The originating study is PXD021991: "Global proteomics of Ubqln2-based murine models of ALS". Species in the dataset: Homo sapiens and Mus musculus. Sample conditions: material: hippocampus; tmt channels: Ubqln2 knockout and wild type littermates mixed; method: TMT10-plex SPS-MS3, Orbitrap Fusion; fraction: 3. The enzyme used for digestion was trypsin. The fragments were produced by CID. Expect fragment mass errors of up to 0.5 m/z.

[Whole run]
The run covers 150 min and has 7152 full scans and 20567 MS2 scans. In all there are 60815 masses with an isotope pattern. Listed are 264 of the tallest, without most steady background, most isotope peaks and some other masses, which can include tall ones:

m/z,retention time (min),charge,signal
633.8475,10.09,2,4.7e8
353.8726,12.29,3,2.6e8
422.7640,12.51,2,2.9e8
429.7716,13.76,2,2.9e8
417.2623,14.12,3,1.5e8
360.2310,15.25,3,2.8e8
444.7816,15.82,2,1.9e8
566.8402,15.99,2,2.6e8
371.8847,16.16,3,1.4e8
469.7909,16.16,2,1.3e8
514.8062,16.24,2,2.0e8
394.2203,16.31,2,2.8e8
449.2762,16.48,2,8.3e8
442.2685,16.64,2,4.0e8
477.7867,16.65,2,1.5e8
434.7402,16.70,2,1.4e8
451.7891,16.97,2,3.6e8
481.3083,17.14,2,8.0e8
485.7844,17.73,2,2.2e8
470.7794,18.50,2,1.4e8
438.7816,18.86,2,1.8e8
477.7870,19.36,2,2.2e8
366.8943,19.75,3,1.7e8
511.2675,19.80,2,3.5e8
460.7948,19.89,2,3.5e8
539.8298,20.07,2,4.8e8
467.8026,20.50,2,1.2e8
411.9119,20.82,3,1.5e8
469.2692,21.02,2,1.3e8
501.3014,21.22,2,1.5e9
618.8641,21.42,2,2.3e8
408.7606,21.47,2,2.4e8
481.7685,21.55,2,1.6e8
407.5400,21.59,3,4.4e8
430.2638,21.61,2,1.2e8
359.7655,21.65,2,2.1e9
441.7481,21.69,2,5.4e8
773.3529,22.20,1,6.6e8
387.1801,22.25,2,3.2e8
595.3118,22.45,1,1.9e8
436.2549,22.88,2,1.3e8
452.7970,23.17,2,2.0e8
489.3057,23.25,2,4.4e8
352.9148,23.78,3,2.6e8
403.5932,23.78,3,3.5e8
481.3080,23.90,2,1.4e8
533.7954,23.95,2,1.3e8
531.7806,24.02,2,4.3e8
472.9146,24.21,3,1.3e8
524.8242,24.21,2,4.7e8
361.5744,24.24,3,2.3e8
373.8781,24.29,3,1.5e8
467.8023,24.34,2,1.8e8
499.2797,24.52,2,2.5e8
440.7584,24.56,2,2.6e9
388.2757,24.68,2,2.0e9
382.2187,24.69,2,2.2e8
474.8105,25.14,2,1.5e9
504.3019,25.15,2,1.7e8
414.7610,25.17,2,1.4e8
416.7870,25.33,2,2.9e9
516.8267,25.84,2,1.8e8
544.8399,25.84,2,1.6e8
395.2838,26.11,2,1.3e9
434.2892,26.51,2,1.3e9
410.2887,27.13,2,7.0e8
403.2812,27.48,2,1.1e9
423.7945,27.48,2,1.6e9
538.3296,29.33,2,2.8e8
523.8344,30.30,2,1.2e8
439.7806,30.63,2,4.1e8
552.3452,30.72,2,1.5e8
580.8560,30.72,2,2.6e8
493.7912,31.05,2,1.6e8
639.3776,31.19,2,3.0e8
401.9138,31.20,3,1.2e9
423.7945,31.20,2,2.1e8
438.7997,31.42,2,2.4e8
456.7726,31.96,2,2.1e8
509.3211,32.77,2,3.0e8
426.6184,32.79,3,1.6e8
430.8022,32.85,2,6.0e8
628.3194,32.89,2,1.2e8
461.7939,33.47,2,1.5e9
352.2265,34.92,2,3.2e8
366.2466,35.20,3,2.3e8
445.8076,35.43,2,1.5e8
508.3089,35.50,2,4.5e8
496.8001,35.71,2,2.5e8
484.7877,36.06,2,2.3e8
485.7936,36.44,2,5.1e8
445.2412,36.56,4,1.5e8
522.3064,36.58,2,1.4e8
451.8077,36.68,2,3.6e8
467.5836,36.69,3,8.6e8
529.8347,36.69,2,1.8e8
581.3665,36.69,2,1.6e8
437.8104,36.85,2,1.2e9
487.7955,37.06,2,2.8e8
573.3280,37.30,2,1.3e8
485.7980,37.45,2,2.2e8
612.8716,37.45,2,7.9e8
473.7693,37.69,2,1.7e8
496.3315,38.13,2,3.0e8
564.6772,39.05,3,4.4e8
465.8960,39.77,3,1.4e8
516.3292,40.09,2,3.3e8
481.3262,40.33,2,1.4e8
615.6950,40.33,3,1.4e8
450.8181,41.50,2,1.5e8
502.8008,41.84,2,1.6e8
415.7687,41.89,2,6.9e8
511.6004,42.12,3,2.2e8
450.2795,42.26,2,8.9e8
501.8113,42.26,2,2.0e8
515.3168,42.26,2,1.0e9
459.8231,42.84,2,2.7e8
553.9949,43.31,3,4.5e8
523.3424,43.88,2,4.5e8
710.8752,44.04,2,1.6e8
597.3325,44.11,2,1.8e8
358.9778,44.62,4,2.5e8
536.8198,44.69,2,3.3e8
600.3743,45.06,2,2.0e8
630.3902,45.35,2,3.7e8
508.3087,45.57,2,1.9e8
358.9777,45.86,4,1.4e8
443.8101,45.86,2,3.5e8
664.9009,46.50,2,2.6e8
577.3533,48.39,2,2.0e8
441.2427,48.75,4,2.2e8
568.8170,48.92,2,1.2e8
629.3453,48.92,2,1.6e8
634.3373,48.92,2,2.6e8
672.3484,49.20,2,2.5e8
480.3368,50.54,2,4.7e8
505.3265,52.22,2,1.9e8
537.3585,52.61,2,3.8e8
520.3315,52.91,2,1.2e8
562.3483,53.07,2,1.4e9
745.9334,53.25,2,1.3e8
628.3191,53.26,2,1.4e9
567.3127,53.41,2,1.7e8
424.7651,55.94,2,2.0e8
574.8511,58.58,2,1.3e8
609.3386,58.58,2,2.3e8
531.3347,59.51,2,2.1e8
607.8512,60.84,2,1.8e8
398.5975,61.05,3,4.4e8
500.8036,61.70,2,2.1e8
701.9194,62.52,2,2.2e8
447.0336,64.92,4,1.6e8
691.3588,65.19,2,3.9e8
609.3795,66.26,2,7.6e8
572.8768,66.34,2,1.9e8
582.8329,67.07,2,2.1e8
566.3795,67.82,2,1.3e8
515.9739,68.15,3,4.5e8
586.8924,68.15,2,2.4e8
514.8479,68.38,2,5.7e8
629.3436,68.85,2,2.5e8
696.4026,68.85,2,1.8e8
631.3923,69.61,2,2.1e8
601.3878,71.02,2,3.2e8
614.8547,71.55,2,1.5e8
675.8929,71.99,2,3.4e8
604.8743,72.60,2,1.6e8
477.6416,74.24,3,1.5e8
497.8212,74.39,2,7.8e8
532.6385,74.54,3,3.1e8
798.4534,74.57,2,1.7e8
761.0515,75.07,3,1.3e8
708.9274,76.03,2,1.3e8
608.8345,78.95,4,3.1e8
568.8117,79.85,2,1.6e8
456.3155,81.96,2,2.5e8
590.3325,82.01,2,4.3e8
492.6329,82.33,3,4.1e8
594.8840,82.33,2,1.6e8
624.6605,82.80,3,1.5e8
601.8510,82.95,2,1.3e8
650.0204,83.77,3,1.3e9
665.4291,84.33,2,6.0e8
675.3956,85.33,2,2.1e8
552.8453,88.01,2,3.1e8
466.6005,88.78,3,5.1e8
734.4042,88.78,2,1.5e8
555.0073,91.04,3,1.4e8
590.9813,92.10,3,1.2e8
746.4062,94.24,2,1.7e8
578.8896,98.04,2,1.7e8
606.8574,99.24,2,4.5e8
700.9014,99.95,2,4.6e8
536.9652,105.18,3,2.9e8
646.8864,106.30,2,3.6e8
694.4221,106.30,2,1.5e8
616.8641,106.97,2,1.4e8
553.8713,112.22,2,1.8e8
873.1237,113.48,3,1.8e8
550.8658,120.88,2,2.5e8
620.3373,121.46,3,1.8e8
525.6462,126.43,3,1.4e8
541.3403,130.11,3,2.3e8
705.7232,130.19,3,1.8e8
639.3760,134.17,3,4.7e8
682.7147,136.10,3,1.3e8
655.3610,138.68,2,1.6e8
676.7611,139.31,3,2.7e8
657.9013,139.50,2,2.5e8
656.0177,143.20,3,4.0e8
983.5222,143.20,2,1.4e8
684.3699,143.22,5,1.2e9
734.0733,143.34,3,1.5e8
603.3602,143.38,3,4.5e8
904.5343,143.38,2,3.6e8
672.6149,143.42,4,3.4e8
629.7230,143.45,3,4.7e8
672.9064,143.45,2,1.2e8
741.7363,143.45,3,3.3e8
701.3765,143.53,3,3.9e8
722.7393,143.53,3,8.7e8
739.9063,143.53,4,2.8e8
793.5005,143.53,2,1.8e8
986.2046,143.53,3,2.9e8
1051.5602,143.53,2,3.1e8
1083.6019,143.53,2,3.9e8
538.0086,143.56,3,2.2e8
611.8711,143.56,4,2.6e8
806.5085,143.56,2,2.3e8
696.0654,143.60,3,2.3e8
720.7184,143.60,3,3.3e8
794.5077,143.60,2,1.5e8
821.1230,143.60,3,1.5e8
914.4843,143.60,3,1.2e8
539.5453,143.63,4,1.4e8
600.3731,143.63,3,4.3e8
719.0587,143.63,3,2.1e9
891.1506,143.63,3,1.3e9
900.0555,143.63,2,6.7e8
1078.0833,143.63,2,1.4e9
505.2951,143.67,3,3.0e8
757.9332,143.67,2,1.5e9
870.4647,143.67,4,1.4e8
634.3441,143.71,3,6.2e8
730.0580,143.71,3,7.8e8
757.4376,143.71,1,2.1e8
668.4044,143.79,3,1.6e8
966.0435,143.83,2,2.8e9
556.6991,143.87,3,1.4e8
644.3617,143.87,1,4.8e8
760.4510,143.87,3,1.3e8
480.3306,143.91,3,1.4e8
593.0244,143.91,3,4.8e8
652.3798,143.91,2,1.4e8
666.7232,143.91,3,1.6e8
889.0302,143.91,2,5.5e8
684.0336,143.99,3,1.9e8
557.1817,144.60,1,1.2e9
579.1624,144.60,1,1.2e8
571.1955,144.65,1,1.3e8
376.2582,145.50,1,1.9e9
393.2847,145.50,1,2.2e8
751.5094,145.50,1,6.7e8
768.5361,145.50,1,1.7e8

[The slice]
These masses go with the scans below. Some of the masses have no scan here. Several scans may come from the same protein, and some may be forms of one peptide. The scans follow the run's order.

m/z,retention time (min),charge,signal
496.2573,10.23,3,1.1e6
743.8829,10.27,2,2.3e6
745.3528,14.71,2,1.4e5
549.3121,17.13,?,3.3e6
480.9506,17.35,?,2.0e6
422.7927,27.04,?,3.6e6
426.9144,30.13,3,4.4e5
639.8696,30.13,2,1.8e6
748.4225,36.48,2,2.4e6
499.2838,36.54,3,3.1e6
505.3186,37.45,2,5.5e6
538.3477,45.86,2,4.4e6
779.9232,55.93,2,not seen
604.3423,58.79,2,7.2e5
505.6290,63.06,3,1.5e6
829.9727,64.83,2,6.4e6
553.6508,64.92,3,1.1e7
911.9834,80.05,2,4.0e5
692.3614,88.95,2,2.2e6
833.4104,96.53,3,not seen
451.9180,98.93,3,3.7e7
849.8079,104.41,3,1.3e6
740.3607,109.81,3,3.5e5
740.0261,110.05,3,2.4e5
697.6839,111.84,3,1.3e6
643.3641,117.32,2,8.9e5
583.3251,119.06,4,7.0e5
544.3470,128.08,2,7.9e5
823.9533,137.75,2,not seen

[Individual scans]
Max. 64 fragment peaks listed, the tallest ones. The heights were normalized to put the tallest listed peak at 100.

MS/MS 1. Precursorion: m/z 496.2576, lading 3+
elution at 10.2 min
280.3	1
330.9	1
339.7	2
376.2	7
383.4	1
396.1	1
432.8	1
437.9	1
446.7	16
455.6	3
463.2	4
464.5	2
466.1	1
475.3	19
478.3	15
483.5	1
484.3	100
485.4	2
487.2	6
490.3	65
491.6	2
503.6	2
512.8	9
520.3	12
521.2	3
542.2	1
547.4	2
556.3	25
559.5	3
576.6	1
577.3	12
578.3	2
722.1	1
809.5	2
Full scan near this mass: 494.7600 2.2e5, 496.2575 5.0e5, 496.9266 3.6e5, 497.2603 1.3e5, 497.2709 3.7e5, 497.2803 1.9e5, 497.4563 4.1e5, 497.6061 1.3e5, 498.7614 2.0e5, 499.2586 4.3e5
Proposed peptide: [TMT6plex]-ASC[Carbamidomethyl]SSSTGGSK[TMT6plex] - very high
Protein: Glycogen [starch] synthase, muscle (Gys1, Q9Z1E4)
Peak assignments: 376.2 y1 | 463.2 y2 | 520.3 y3 | 577.3 y4 | 809.5 b6 | 455.6 b7++ | 484.3 b8++ | 512.8 b9++ | 556.3 b10++ | 446.7 b7-H2O++ | 475.3 b8-H2O++ | 547.4 b10-H2O++ | 490.3 precursor-H2O+++ | 521.2 y3 isotope | 578.3 y4 isotope

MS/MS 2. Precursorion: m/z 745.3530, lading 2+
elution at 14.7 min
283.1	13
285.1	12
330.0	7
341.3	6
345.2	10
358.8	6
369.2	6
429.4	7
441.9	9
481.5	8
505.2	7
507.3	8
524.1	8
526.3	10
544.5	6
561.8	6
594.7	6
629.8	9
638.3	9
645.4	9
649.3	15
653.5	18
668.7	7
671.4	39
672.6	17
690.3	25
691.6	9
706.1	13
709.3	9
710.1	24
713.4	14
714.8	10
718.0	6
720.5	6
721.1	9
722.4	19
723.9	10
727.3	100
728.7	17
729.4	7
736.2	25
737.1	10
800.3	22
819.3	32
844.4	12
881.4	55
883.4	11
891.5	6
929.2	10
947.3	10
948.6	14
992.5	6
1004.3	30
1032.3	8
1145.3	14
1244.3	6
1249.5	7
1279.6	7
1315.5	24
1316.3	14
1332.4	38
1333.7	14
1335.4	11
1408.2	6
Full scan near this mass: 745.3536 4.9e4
Proposed peptide: [TMT6plex]-DSEEEGAGPVDR - very high
Protein: E3 ubiquitin-protein ligase Praja-1 (Pja1, O55176)
Peak assignments: 671.4 y7 | 800.3 y8 | 1145.3 y11 | 345.2 b1 | 690.3 b4 | 819.3 b5 | 947.3 b7 | 1004.3 b8 | 1315.5 b11 | 526.3 y5-NH3 | 929.2 y9 or b7-H2O | 736.2 precursor-H2O++ | 672.6 y7 isotope | 1316.3 b11 isotope

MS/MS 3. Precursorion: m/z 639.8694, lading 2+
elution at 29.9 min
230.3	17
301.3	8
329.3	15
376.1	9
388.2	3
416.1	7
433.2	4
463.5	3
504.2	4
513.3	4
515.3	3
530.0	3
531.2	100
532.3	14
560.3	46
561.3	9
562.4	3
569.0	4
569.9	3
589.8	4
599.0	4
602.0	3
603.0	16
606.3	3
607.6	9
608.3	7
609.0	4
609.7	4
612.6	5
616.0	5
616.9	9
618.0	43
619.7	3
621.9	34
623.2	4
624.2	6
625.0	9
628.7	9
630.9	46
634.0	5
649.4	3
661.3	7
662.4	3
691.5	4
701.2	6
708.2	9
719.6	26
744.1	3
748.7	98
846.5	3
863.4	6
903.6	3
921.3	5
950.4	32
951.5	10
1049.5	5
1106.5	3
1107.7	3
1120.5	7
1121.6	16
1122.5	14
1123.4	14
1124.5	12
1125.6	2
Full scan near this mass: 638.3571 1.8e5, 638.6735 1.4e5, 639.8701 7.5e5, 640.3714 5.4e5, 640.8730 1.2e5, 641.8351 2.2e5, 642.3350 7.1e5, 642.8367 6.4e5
Proposed peptide: [TMT6plex]-VSDSTPSK[TMT6plex] - very high
Protein: Inactive tyrosine-protein kinase PEAK1 (Peak1, Q69Z38)
Peak assignments: 376.1 y1 | 560.3 y3 | 661.3 y4 | 748.7 y5 | 863.4 y6 | 950.4 y7 | 329.3 b1 | 416.1 b2 | 531.2 b3 | 618.0 b4 | 903.6 b7 | 513.3 b3-H2O | 701.2 b5-H2O | 388.2 a2 | 630.9 precursor-H2O++ | 532.3 b3 isotope | 561.3 y3 isotope | 662.4 y4 isotope | 951.5 y7 isotope

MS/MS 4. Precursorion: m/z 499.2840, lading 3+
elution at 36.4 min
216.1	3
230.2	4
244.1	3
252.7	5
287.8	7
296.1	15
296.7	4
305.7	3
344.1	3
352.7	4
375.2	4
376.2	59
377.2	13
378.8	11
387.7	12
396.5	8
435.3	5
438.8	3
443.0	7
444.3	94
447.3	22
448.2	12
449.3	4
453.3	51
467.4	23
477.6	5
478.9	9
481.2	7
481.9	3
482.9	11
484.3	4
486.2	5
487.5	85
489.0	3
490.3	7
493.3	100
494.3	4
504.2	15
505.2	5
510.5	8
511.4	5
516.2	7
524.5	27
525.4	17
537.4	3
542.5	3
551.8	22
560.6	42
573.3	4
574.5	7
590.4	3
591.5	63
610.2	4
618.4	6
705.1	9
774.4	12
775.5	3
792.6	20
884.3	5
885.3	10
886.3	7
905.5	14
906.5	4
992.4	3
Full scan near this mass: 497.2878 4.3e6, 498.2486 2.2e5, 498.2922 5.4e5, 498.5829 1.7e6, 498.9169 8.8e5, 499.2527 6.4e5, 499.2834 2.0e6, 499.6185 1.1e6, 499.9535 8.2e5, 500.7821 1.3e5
Proposed peptide: [TMT6plex]-SETASSLSQK[TMT6plex] - very high
Protein: Inactive tyrosine-protein kinase PEAK1 (Peak1, Q69Z38)
Peak assignments: 376.2 y1 | 504.2 y2 | 591.5 y3 | 296.1 y3++ | 618.4 b4 | 705.1 b5 | 792.6 b6 | 905.5 b7 | 453.3 b7++ | 992.4 b8 | 560.6 b9++ | 444.3 b7-H2O++ | 551.8 b9-H2O++ | 774.4 y5-NH3 or b6-H2O | 493.3 precursor-H2O+++ | 377.2 y1 isotope | 505.2 y2 isotope | 906.5 b7 isotope

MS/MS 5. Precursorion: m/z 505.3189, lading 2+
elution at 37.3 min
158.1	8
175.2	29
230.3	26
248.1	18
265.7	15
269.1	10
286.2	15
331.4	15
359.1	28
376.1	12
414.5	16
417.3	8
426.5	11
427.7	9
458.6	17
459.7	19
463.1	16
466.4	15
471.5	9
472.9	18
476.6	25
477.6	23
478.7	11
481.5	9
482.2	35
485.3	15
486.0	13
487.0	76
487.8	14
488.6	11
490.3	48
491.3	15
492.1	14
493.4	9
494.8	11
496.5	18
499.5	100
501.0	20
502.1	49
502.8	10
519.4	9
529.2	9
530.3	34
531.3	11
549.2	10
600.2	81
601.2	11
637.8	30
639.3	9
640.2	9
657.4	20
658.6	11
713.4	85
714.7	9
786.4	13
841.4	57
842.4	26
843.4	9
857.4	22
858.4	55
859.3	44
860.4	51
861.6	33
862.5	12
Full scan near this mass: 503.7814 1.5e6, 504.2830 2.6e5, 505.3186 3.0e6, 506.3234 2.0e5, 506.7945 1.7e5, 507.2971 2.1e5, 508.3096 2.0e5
Proposed peptide: not identified

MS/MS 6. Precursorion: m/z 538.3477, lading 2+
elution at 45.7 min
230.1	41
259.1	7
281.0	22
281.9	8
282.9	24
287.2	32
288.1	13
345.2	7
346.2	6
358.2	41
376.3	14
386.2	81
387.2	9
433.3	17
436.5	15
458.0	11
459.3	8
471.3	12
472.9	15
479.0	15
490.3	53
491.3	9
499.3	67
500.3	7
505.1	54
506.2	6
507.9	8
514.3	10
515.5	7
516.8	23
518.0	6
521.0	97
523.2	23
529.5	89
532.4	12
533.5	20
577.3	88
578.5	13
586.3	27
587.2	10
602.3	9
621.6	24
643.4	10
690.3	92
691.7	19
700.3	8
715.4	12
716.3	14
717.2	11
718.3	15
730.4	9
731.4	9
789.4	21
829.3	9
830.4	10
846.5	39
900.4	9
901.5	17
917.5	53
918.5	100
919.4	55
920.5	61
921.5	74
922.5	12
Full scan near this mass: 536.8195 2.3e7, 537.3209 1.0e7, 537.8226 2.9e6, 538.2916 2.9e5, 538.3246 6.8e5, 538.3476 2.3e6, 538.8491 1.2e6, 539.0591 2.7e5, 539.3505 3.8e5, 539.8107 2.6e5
Proposed peptide: [TMT6plex]-GVLSGGK[TMT6plex] - very high
Protein: Protein phosphatase 3 catalytic subunit alpha (Ppp3ca, P63328) (or a close relative)
Peak assignments: 376.3 y1 | 433.3 y2 | 490.3 y3 | 577.3 y4 | 690.3 y5 | 789.4 y6 | 287.2 b1 | 386.2 b2 | 499.3 b3 | 586.3 b4 | 643.4 b5 | 700.3 b6 | 259.1 a1 | 358.2 a2 | 471.3 a3 | 529.5 precursor-H2O++ | 387.2 b2 isotope | 491.3 y3 isotope | 500.3 b3 isotope | 578.5 y4 isotope | 587.2 b4 isotope

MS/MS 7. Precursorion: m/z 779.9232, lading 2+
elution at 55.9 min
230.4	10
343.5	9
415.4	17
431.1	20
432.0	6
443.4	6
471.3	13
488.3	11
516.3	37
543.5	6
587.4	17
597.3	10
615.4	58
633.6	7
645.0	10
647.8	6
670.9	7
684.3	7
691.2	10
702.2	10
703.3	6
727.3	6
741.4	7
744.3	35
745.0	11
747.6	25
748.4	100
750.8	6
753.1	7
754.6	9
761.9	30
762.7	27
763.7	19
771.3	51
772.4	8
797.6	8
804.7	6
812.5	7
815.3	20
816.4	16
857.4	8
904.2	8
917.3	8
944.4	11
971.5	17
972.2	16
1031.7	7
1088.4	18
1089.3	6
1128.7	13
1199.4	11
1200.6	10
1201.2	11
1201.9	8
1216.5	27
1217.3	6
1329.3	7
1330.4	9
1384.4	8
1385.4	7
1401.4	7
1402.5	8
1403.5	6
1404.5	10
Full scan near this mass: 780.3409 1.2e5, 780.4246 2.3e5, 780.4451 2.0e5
Proposed peptide: [TMT6plex]-LQGSSLPSEAANR - very high
Protein: Trafficking protein particle complex subunit 9 (Trappc9, Q3U0M1)
Peak assignments: 431.1 y4 | 744.3 y7 | 857.4 y8 | 944.4 y9 | 516.3 y10++ | 1088.4 y11 | 1216.5 y12 | 471.3 b2 | 615.4 b4 | 702.2 b5 | 815.3 b6 | 1128.7 b9 | 1384.4 b12 | 727.3 y7-NH3 | 597.3 b4-H2O | 684.3 b5-H2O | 797.6 b6-H2O | 443.4 a2 | 587.4 a4 | 971.5 a8 | 1199.4 b10 or y12-NH3 | 432.0 y4 isotope | 703.3 b5 isotope | 1089.3 y11 isotope | 1217.3 y12 isotope | 1385.4 b12 isotope

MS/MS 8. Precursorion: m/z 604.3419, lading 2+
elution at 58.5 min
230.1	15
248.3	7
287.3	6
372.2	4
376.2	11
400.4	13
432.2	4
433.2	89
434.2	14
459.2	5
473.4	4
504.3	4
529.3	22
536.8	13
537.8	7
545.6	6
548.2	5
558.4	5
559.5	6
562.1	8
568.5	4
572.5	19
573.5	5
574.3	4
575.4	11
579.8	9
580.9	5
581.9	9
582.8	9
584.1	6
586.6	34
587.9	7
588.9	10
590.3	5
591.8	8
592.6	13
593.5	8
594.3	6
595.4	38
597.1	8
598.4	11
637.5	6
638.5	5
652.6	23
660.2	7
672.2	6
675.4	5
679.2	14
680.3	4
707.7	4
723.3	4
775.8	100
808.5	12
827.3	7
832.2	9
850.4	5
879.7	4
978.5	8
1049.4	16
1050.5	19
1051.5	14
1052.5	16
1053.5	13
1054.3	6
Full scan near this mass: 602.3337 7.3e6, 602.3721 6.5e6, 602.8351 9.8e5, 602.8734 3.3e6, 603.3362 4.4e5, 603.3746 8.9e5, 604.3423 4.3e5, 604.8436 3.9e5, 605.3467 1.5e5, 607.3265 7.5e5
Proposed peptide: [TMT6plex]-GIEMDGK[TMT6plex] - very high
Protein: Sodium/calcium exchanger 3 (Slc8a3, S4R2P9)
Peak assignments: 376.2 y1 | 433.2 y2 | 548.2 y3 | 679.2 y4 | 808.5 y5 | 287.3 b1 | 400.4 b2 | 529.3 b3 | 660.2 b4 | 832.2 b6 | 372.2 a2 | 595.4 precursor-H2O++ | 434.2 y2 isotope | 680.3 y4 isotope

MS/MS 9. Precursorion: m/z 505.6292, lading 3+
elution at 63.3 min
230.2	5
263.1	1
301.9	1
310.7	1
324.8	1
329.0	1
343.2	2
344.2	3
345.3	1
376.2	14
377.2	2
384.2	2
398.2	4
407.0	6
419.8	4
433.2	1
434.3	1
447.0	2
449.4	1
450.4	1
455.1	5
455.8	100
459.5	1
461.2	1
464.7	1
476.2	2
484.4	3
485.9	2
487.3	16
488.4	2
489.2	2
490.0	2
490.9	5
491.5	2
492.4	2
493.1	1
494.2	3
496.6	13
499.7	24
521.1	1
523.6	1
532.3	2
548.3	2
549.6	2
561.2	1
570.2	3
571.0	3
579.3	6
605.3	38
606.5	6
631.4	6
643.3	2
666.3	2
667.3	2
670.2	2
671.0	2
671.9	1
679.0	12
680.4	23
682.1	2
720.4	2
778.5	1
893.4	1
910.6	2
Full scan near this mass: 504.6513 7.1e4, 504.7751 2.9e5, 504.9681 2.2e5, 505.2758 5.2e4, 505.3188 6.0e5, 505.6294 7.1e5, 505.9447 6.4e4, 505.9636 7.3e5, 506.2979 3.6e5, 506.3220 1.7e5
Proposed peptide: [TMT6plex]-RYVFDTQK[TMT6plex] - very high
Protein: Selenocysteine-specific elongation factor (Eefsec, Q9JHW4)
Peak assignments: 376.2 y1 | 605.3 y3 | 720.4 y4 | 398.2 b4++ | 455.8 b5++ | 570.2 b7++ | 487.3 y2-NH3 | 631.4 b3-NH3 | 499.7 precursor-H2O+++ | 377.2 y1 isotope | 488.4 y2-NH3 isotope

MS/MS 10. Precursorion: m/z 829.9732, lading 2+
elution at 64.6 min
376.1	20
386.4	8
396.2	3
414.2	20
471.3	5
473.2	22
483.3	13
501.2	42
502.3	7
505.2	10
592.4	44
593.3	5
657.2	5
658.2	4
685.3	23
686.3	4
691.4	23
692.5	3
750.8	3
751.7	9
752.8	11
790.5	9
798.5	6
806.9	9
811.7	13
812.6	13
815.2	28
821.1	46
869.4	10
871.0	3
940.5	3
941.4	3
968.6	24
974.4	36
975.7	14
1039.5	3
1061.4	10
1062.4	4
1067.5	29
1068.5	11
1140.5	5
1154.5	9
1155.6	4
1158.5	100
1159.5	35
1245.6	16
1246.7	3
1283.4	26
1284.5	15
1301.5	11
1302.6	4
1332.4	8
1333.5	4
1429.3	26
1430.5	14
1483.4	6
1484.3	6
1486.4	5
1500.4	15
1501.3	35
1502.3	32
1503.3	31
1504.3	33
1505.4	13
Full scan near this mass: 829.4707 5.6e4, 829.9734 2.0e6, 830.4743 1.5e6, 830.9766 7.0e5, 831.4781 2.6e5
Proposed peptide: [TMT6plex]-PSSPSPSVVSEK[TMT6plex] - very high
Protein: Calcium-dependent secretion activator 1 (Cadps, Q80TJ1)
Peak assignments: 376.1 y1 | 505.2 y2 | 592.4 y3 | 691.4 y4 | 790.5 y5 | 974.4 y7 | 1061.4 y8 | 1158.5 y9 | 1245.6 y10 | 414.2 b2 | 501.2 b3 | 685.3 b5 | 869.4 b7 | 968.6 b8 | 1067.5 b9 | 1154.5 b10 | 1140.5 y9-H2O | 396.2 b2-H2O | 483.3 b3-H2O | 473.2 a3 | 657.2 a5 | 940.5 a8 | 1039.5 a9 | 821.1 precursor-H2O++ | 502.3 b3 isotope | 593.3 y3 isotope | 686.3 b5 isotope | 692.5 y4 isotope | 1062.4 y8 isotope | 1068.5 b9 isotope | 1155.6 b10 isotope | 1159.5 y9 isotope | 1246.7 y10 isotope

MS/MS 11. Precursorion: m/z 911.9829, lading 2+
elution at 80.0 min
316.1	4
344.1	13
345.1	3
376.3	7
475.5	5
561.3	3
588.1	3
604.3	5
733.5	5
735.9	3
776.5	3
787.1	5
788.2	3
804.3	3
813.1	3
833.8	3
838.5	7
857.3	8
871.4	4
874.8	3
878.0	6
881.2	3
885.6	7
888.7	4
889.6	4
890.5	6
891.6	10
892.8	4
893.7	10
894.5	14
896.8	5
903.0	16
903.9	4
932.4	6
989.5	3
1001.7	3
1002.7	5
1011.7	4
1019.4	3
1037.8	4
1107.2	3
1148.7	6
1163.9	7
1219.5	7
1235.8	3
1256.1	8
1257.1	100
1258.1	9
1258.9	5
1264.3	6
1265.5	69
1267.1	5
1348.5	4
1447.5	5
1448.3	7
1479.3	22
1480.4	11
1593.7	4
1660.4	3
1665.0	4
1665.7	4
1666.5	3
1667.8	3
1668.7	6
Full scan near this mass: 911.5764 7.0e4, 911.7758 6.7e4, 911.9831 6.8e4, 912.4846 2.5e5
Proposed peptide: [TMT6plex]-NPFSEQGTEEVK[TMT6plex] - very high
Protein: Girdin (Ccdc88a, Q5SNZ0)
Peak assignments: 376.3 y1 | 604.3 y3 | 733.5 y4 | 891.6 y6 | 1148.7 y8 | 1235.8 y9 | 344.1 b1 | 588.1 b3 | 804.3 b5 | 932.4 b6 | 989.5 b7 | 1219.5 b9 | 1348.5 b10 | 1447.5 b11 | 316.1 a1 | 776.5 a5 | 903.0 precursor-H2O++ | 892.8 y6 isotope

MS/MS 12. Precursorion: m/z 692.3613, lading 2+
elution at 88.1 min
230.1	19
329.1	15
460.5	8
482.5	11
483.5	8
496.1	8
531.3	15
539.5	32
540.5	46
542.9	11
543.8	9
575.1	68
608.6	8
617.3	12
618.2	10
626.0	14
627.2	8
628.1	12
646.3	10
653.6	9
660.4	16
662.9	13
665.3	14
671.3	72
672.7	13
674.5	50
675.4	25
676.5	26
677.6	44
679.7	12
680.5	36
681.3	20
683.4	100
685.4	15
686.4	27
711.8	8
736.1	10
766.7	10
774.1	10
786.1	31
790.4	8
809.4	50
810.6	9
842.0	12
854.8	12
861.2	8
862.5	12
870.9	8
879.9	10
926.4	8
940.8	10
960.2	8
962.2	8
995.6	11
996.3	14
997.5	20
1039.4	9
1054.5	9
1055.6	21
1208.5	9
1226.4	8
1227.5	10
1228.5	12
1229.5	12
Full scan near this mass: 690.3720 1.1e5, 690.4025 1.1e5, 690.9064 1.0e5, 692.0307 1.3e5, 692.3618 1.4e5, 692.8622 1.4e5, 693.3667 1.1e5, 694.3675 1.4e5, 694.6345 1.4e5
Proposed peptide: [TMT6plex]-VMDDYSVIGR - high
Protein: Selenocysteine-specific elongation factor (Eefsec, Q9JHW4)
Peak assignments: 531.3 y5 | 809.4 y7 | 1055.6 y9 | 329.1 b1 | 460.5 b2 | 575.1 b3 | 1039.4 b7 | 676.5 y6-H2O | 683.4 precursor-H2O++

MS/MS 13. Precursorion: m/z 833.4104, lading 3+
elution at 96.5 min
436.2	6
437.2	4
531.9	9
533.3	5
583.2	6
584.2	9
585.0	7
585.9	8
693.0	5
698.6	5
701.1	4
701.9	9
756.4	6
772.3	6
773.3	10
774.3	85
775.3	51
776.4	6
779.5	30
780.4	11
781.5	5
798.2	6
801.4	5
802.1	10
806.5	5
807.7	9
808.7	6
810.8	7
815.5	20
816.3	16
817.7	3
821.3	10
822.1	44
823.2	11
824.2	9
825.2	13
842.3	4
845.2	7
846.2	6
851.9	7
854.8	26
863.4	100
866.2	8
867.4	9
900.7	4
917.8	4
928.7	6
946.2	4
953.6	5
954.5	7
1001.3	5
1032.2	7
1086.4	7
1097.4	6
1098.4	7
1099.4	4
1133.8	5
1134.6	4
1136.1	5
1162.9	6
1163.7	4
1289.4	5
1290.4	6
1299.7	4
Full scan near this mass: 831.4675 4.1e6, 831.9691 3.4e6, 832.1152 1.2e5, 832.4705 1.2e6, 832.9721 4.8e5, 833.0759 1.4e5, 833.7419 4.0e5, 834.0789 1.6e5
Proposed peptide: [TMT6plex]-NTETVPSQNNSGSSSPVFNFR - high
Protein: Calmodulin-regulated spectrin-associated protein 3 (Camsap3, Q80VC9)
Peak assignments: 436.2 y3 | 583.2 y4 | 779.5 y6 | 866.2 y7 | 1097.4 y10 | 863.4 y16++ | 774.3 b5 | 1086.4 b8 | 773.3 b13++ | 756.4 b5-H2O | 807.7 b14-H2O++ | 584.2 y11-NH3++ or y11-H2O++ | 775.3 b5 isotope | 780.4 y6 isotope

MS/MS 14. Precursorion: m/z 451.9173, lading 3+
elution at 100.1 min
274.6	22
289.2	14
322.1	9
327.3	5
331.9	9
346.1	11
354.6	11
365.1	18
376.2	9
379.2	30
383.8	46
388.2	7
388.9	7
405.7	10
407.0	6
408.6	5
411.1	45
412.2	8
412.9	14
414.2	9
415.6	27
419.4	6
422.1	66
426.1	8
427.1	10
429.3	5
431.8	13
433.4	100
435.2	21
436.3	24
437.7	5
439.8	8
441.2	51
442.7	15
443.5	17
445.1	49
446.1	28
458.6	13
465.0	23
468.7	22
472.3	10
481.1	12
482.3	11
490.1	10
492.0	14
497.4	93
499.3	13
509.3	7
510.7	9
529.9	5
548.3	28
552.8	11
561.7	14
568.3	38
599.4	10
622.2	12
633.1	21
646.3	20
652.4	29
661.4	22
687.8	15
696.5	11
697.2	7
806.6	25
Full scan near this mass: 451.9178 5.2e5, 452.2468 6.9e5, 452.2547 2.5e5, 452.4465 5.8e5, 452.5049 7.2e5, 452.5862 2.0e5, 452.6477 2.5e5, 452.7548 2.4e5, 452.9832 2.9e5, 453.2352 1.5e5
Proposed peptide: no confident match

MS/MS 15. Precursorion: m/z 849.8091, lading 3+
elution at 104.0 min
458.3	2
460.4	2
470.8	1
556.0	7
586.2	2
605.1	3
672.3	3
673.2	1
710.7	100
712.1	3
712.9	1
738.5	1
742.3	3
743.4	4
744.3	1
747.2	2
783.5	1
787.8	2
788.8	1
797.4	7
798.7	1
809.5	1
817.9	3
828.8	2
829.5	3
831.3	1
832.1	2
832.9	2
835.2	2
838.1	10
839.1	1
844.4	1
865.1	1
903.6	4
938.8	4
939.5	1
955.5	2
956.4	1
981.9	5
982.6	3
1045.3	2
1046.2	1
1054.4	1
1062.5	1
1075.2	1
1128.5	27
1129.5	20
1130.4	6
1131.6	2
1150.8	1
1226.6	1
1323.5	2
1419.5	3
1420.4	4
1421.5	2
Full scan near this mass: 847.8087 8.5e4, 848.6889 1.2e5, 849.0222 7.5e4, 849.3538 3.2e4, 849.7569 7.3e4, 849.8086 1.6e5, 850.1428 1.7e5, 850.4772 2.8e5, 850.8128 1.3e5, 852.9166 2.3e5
Proposed peptide: [TMT6plex]-GASPVTPSTTPPPPTDPQLTK[TMT6plex] - low
Protein: Centrosomal protein of 170 kDa protein B (Cep170b, Q80U49), if the peptide is right
Peak assignments: 903.6 y15++ | 742.3 b6 | 797.4 y5-H2O | 710.7 y11++ or b13++ | 1128.5 y8 or b10

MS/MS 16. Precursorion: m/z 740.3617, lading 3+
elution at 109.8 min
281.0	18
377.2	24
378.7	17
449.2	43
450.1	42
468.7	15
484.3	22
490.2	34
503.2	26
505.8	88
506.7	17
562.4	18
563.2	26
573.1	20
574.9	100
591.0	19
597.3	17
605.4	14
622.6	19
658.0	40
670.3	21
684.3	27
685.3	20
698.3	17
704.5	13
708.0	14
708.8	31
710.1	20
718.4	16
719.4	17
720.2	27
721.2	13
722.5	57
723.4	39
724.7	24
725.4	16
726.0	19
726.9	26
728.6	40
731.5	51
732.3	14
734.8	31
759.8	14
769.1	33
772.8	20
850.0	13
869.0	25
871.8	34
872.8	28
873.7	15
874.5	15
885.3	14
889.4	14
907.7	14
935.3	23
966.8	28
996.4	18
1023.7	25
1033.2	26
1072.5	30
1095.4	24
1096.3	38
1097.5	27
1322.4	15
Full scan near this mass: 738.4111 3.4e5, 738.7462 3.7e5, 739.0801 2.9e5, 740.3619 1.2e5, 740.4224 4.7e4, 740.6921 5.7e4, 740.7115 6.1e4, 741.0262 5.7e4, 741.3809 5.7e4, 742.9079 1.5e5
Proposed peptide: [TMT6plex]-MDGHVQLIC[Carbamidomethyl]C[Carbamidomethyl]SVDGEIR picked at isotope +1 - very high
Protein: BBSome complex member BBS2 (Bbs2, Q9CWF6)
Peak assignments: 935.3 y8 | 468.7 y8++ | 1095.4 y9 | 725.4 y12++ | 871.8 y15++ | 670.3 b4 | 449.2 b6++ | 505.8 b7++ | 562.4 b8++ | 722.5 b10++

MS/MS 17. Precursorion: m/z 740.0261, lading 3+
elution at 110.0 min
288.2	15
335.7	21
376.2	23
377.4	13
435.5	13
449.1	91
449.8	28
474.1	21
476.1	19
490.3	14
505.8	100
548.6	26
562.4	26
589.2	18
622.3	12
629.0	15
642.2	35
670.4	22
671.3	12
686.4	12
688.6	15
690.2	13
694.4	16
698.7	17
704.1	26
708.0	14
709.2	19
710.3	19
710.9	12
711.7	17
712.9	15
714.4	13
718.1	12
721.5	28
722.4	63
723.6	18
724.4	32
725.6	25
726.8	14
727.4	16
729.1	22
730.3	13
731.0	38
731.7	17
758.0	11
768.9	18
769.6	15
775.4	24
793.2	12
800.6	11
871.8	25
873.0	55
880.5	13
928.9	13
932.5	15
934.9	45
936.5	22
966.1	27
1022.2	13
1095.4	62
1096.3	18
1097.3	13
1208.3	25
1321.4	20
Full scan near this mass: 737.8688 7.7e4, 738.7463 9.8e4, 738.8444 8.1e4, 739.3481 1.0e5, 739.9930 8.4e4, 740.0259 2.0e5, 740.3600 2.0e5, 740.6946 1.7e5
Proposed peptide: [TMT6plex]-MDGHVQLIC[Carbamidomethyl]C[Carbamidomethyl]SVDGEIR - very high
Protein: BBSome complex member BBS2 (Bbs2, Q9CWF6)
Peak assignments: 288.2 y2 | 474.1 y4 | 589.2 y5 | 775.4 y7 | 1095.4 y9 | 548.6 y9++ | 1208.3 y10 | 871.8 y15++ | 476.1 b2 | 335.7 b4++ | 769.6 b5 | 449.1 b6++ | 505.8 b7++ | 562.4 b8++ | 642.2 b9++ | 722.4 b10++ | 873.0 b13++ | 966.1 b15++ | 880.5 b6-NH3 | 670.4 b4 or y6-H2O | 1096.3 y9 isotope

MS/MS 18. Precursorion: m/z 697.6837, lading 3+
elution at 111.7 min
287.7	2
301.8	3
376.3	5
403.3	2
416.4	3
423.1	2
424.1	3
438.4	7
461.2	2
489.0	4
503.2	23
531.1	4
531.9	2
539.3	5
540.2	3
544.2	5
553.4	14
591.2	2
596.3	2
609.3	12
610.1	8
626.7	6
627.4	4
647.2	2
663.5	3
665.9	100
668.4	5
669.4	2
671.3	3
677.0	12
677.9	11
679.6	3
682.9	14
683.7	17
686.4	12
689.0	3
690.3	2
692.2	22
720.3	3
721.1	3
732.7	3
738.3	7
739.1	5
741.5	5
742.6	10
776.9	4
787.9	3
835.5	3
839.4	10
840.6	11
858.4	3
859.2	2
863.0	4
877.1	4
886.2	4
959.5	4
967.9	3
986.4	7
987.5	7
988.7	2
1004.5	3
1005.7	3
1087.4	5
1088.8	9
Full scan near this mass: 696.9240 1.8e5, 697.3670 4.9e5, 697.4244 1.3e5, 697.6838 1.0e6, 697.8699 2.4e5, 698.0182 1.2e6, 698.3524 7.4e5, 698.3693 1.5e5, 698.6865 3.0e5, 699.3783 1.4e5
Proposed peptide: [TMT6plex]-RSETTAETFTEWTFR - very high
Protein: Sodium channel regulatory subunit beta-1 (Scn1b, P97952)
Peak assignments: 423.1 y3 | 609.3 y4 | 738.3 y5 | 839.4 y6 | 1087.4 y8 | 1004.5 b7 | 503.2 b7++ | 553.4 b8++ | 626.7 b9++ | 591.2 y4-H2O | 720.3 y5-H2O | 858.4 b6-NH3

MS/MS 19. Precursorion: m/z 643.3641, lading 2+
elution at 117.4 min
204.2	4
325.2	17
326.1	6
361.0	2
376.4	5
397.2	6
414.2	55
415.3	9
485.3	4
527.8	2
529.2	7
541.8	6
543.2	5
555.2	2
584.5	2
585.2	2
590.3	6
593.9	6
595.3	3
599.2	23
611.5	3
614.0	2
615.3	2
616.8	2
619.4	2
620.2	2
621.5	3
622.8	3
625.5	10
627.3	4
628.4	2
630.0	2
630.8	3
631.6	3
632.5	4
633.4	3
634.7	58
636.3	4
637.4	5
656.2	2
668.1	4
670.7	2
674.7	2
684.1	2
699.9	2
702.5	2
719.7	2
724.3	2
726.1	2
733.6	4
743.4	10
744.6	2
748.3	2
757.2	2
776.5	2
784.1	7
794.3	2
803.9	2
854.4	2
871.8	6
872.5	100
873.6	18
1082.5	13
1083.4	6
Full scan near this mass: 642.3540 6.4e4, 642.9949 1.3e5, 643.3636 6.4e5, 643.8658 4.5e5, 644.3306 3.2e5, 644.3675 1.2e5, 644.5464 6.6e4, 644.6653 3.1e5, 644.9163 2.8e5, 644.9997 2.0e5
Proposed peptide: [TMT6plex]-VEALTEPLNA - high
Protein: CKLF-like MARVEL transmembrane domain-containing protein 6 (Cmtm6, Q9CZ69)
Peak assignments: 414.2 y4 | 543.2 y5 | 529.2 b3 | 743.4 b5 | 872.5 b6 | 1082.5 b8 | 397.2 y4-NH3 | 627.3 y6-NH3 | 634.7 precursor-H2O++ | 415.3 y4 isotope | 873.6 b6 isotope | 1083.4 b8 isotope

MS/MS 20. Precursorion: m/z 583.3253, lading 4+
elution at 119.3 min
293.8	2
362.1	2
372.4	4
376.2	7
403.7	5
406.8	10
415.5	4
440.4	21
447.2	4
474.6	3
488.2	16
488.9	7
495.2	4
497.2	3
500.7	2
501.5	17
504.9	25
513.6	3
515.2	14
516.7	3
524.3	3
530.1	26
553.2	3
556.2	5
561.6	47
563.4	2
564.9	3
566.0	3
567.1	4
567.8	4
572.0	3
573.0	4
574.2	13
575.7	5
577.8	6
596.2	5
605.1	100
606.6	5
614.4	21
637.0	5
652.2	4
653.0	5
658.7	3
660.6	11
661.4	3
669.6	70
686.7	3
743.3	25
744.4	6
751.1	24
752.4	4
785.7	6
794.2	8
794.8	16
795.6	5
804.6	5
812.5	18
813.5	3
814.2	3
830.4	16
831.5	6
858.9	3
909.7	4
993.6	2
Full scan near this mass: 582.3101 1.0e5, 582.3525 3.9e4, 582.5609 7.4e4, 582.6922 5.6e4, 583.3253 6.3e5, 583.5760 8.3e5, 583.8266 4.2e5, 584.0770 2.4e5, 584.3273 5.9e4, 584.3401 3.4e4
Proposed peptide: [TMT6plex]-GLDVESYESLERPLHK[TMT6plex] - very high
Protein: Inactive tyrosine-protein kinase PEAK1 (Peak1, Q69Z38)
Peak assignments: 376.2 y1 | 440.4 y5++ | 504.9 y6++ | 669.6 y9++ | 751.1 y10++ | 794.8 y11++ | 530.1 y11+++ | 858.9 y12++ | 515.2 b3 | 614.4 b4 | 743.3 b5 | 830.4 b6 | 993.6 b7 | 561.6 b8++ or y7++ | 605.1 y8++ or b9++ | 744.4 b5 isotope | 831.5 b6 isotope

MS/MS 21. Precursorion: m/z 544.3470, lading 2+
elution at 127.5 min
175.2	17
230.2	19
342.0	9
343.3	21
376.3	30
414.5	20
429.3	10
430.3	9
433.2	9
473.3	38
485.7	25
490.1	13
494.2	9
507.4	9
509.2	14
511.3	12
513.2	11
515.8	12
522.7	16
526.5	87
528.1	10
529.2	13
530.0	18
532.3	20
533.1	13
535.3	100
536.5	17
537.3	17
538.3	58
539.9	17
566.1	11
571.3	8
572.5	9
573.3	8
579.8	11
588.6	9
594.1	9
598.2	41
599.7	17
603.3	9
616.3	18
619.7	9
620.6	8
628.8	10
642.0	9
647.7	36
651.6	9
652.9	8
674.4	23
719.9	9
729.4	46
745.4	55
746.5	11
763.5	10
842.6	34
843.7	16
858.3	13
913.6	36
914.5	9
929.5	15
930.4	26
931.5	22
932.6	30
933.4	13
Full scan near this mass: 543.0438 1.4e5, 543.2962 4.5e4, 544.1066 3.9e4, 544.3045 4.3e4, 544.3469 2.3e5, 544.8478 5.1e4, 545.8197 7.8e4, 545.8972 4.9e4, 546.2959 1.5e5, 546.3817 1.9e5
Proposed peptide: [TMT6plex]-IAALMLAR - very high
Protein: Coiled-coil domain-containing protein 177 (Ccdc177, Q3UHB8)
Peak assignments: 175.2 y1 | 603.3 y5 | 674.4 y6 | 745.4 y7 | 343.3 b1 | 414.5 b2 | 729.4 b5 | 842.6 b6 | 913.6 b7 | 535.3 precursor-H2O++ | 746.5 y7 isotope | 843.7 b6 isotope | 914.5 b7 isotope

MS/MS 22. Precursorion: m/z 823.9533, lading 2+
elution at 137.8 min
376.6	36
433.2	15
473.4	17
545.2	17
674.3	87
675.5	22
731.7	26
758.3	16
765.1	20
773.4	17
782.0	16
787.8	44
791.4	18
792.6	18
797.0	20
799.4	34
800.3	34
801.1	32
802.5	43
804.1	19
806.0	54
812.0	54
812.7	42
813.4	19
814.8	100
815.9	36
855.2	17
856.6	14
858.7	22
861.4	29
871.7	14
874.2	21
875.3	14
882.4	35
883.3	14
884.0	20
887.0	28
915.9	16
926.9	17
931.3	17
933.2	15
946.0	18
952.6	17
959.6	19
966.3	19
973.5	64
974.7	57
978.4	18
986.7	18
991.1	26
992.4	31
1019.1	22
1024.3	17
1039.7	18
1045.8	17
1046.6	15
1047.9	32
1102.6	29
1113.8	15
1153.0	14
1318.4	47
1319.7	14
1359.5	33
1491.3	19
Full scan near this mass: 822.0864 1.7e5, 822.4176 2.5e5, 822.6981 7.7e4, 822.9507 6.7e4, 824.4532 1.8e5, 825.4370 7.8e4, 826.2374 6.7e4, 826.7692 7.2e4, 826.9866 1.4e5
Proposed peptide: [TMT6plex]-VMVDSLVEQEIR - high
Protein: Nuclear pore complex protein Nup107 (Nup107, Q8BH74)
Peak assignments: 545.2 y4 | 773.4 y6 | 973.5 y8 | 1318.4 y11 | 1102.6 b8 | 1359.5 b10 | 674.3 y5 or b4 | 814.8 precursor-H2O++

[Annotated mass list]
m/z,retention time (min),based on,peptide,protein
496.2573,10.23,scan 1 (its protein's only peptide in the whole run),[TMT6plex]-ASC[Carbamidomethyl]SSSTGGSK[TMT6plex],Gys1 (rests on one peptide)
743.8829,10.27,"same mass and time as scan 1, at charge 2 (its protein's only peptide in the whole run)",[TMT6plex]-ASC[Carbamidomethyl]SSSTGGSK[TMT6plex],Gys1 (rests on one peptide)
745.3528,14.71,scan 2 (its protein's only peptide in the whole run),[TMT6plex]-DSEEEGAGPVDR,Pja1 (rests on one peptide)
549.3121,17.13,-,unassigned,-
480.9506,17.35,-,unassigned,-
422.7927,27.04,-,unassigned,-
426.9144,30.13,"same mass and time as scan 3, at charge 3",[TMT6plex]-VSDSTPSK[TMT6plex],Peak1
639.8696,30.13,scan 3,[TMT6plex]-VSDSTPSK[TMT6plex],Peak1
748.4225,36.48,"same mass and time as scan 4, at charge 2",[TMT6plex]-SETASSLSQK[TMT6plex],Peak1
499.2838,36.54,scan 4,[TMT6plex]-SETASSLSQK[TMT6plex],Peak1
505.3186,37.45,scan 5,unassigned,-
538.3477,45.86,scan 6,[TMT6plex]-GVLSGGK[TMT6plex],Ppp3ca (or a close relative)
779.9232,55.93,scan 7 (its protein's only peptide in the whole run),[TMT6plex]-LQGSSLPSEAANR,Trappc9 (rests on one peptide)
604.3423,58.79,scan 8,[TMT6plex]-GIEMDGK[TMT6plex],Slc8a3
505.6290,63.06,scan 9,[TMT6plex]-RYVFDTQK[TMT6plex],Eefsec
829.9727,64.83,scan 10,[TMT6plex]-PSSPSPSVVSEK[TMT6plex],Cadps
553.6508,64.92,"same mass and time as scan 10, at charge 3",[TMT6plex]-PSSPSPSVVSEK[TMT6plex],Cadps
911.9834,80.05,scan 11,[TMT6plex]-NPFSEQGTEEVK[TMT6plex],Ccdc88a
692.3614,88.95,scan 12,[TMT6plex]-VMDDYSVIGR,Eefsec
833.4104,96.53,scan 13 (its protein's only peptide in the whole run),[TMT6plex]-NTETVPSQNNSGSSSPVFNFR,Camsap3 (rests on one peptide)
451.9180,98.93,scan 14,unassigned,-
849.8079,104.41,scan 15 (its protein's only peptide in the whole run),[TMT6plex]-GASPVTPSTTPPPPTDPQLTK[TMT6plex] (uncertain),"Cep170b, if the peptide is right (rests on one peptide)"
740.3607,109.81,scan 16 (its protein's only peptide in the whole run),[TMT6plex]-MDGHVQLIC[Carbamidomethyl]C[Carbamidomethyl]SVDGEIR picked at isotope +1,Bbs2 (rests on one peptide)
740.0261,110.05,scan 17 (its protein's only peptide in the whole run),[TMT6plex]-MDGHVQLIC[Carbamidomethyl]C[Carbamidomethyl]SVDGEIR,Bbs2 (rests on one peptide)
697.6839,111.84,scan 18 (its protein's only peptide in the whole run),[TMT6plex]-RSETTAETFTEWTFR,Scn1b (rests on one peptide)
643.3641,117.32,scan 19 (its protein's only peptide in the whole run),[TMT6plex]-VEALTEPLNA,Cmtm6 (rests on one peptide)
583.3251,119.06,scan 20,[TMT6plex]-GLDVESYESLERPLHK[TMT6plex],Peak1
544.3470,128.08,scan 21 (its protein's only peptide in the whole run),[TMT6plex]-IAALMLAR,Ccdc177 (rests on one peptide)
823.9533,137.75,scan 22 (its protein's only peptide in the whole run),[TMT6plex]-VMVDSLVEQEIR,Nup107 (rests on one peptide)

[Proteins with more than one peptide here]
- Scans 3, 4 and 20: 3 peptides of Inactive tyrosine-protein kinase PEAK1 (Peak1, Q69Z38). These scans cover residues 355-364, 671-678 and 1198-1213 of its 1735 residues.
- Scans 9 and 12: 2 peptides of Selenocysteine-specific elongation factor (Eefsec, Q9JHW4). These scans cover residues 469-478 and 570-577 of its 583 residues.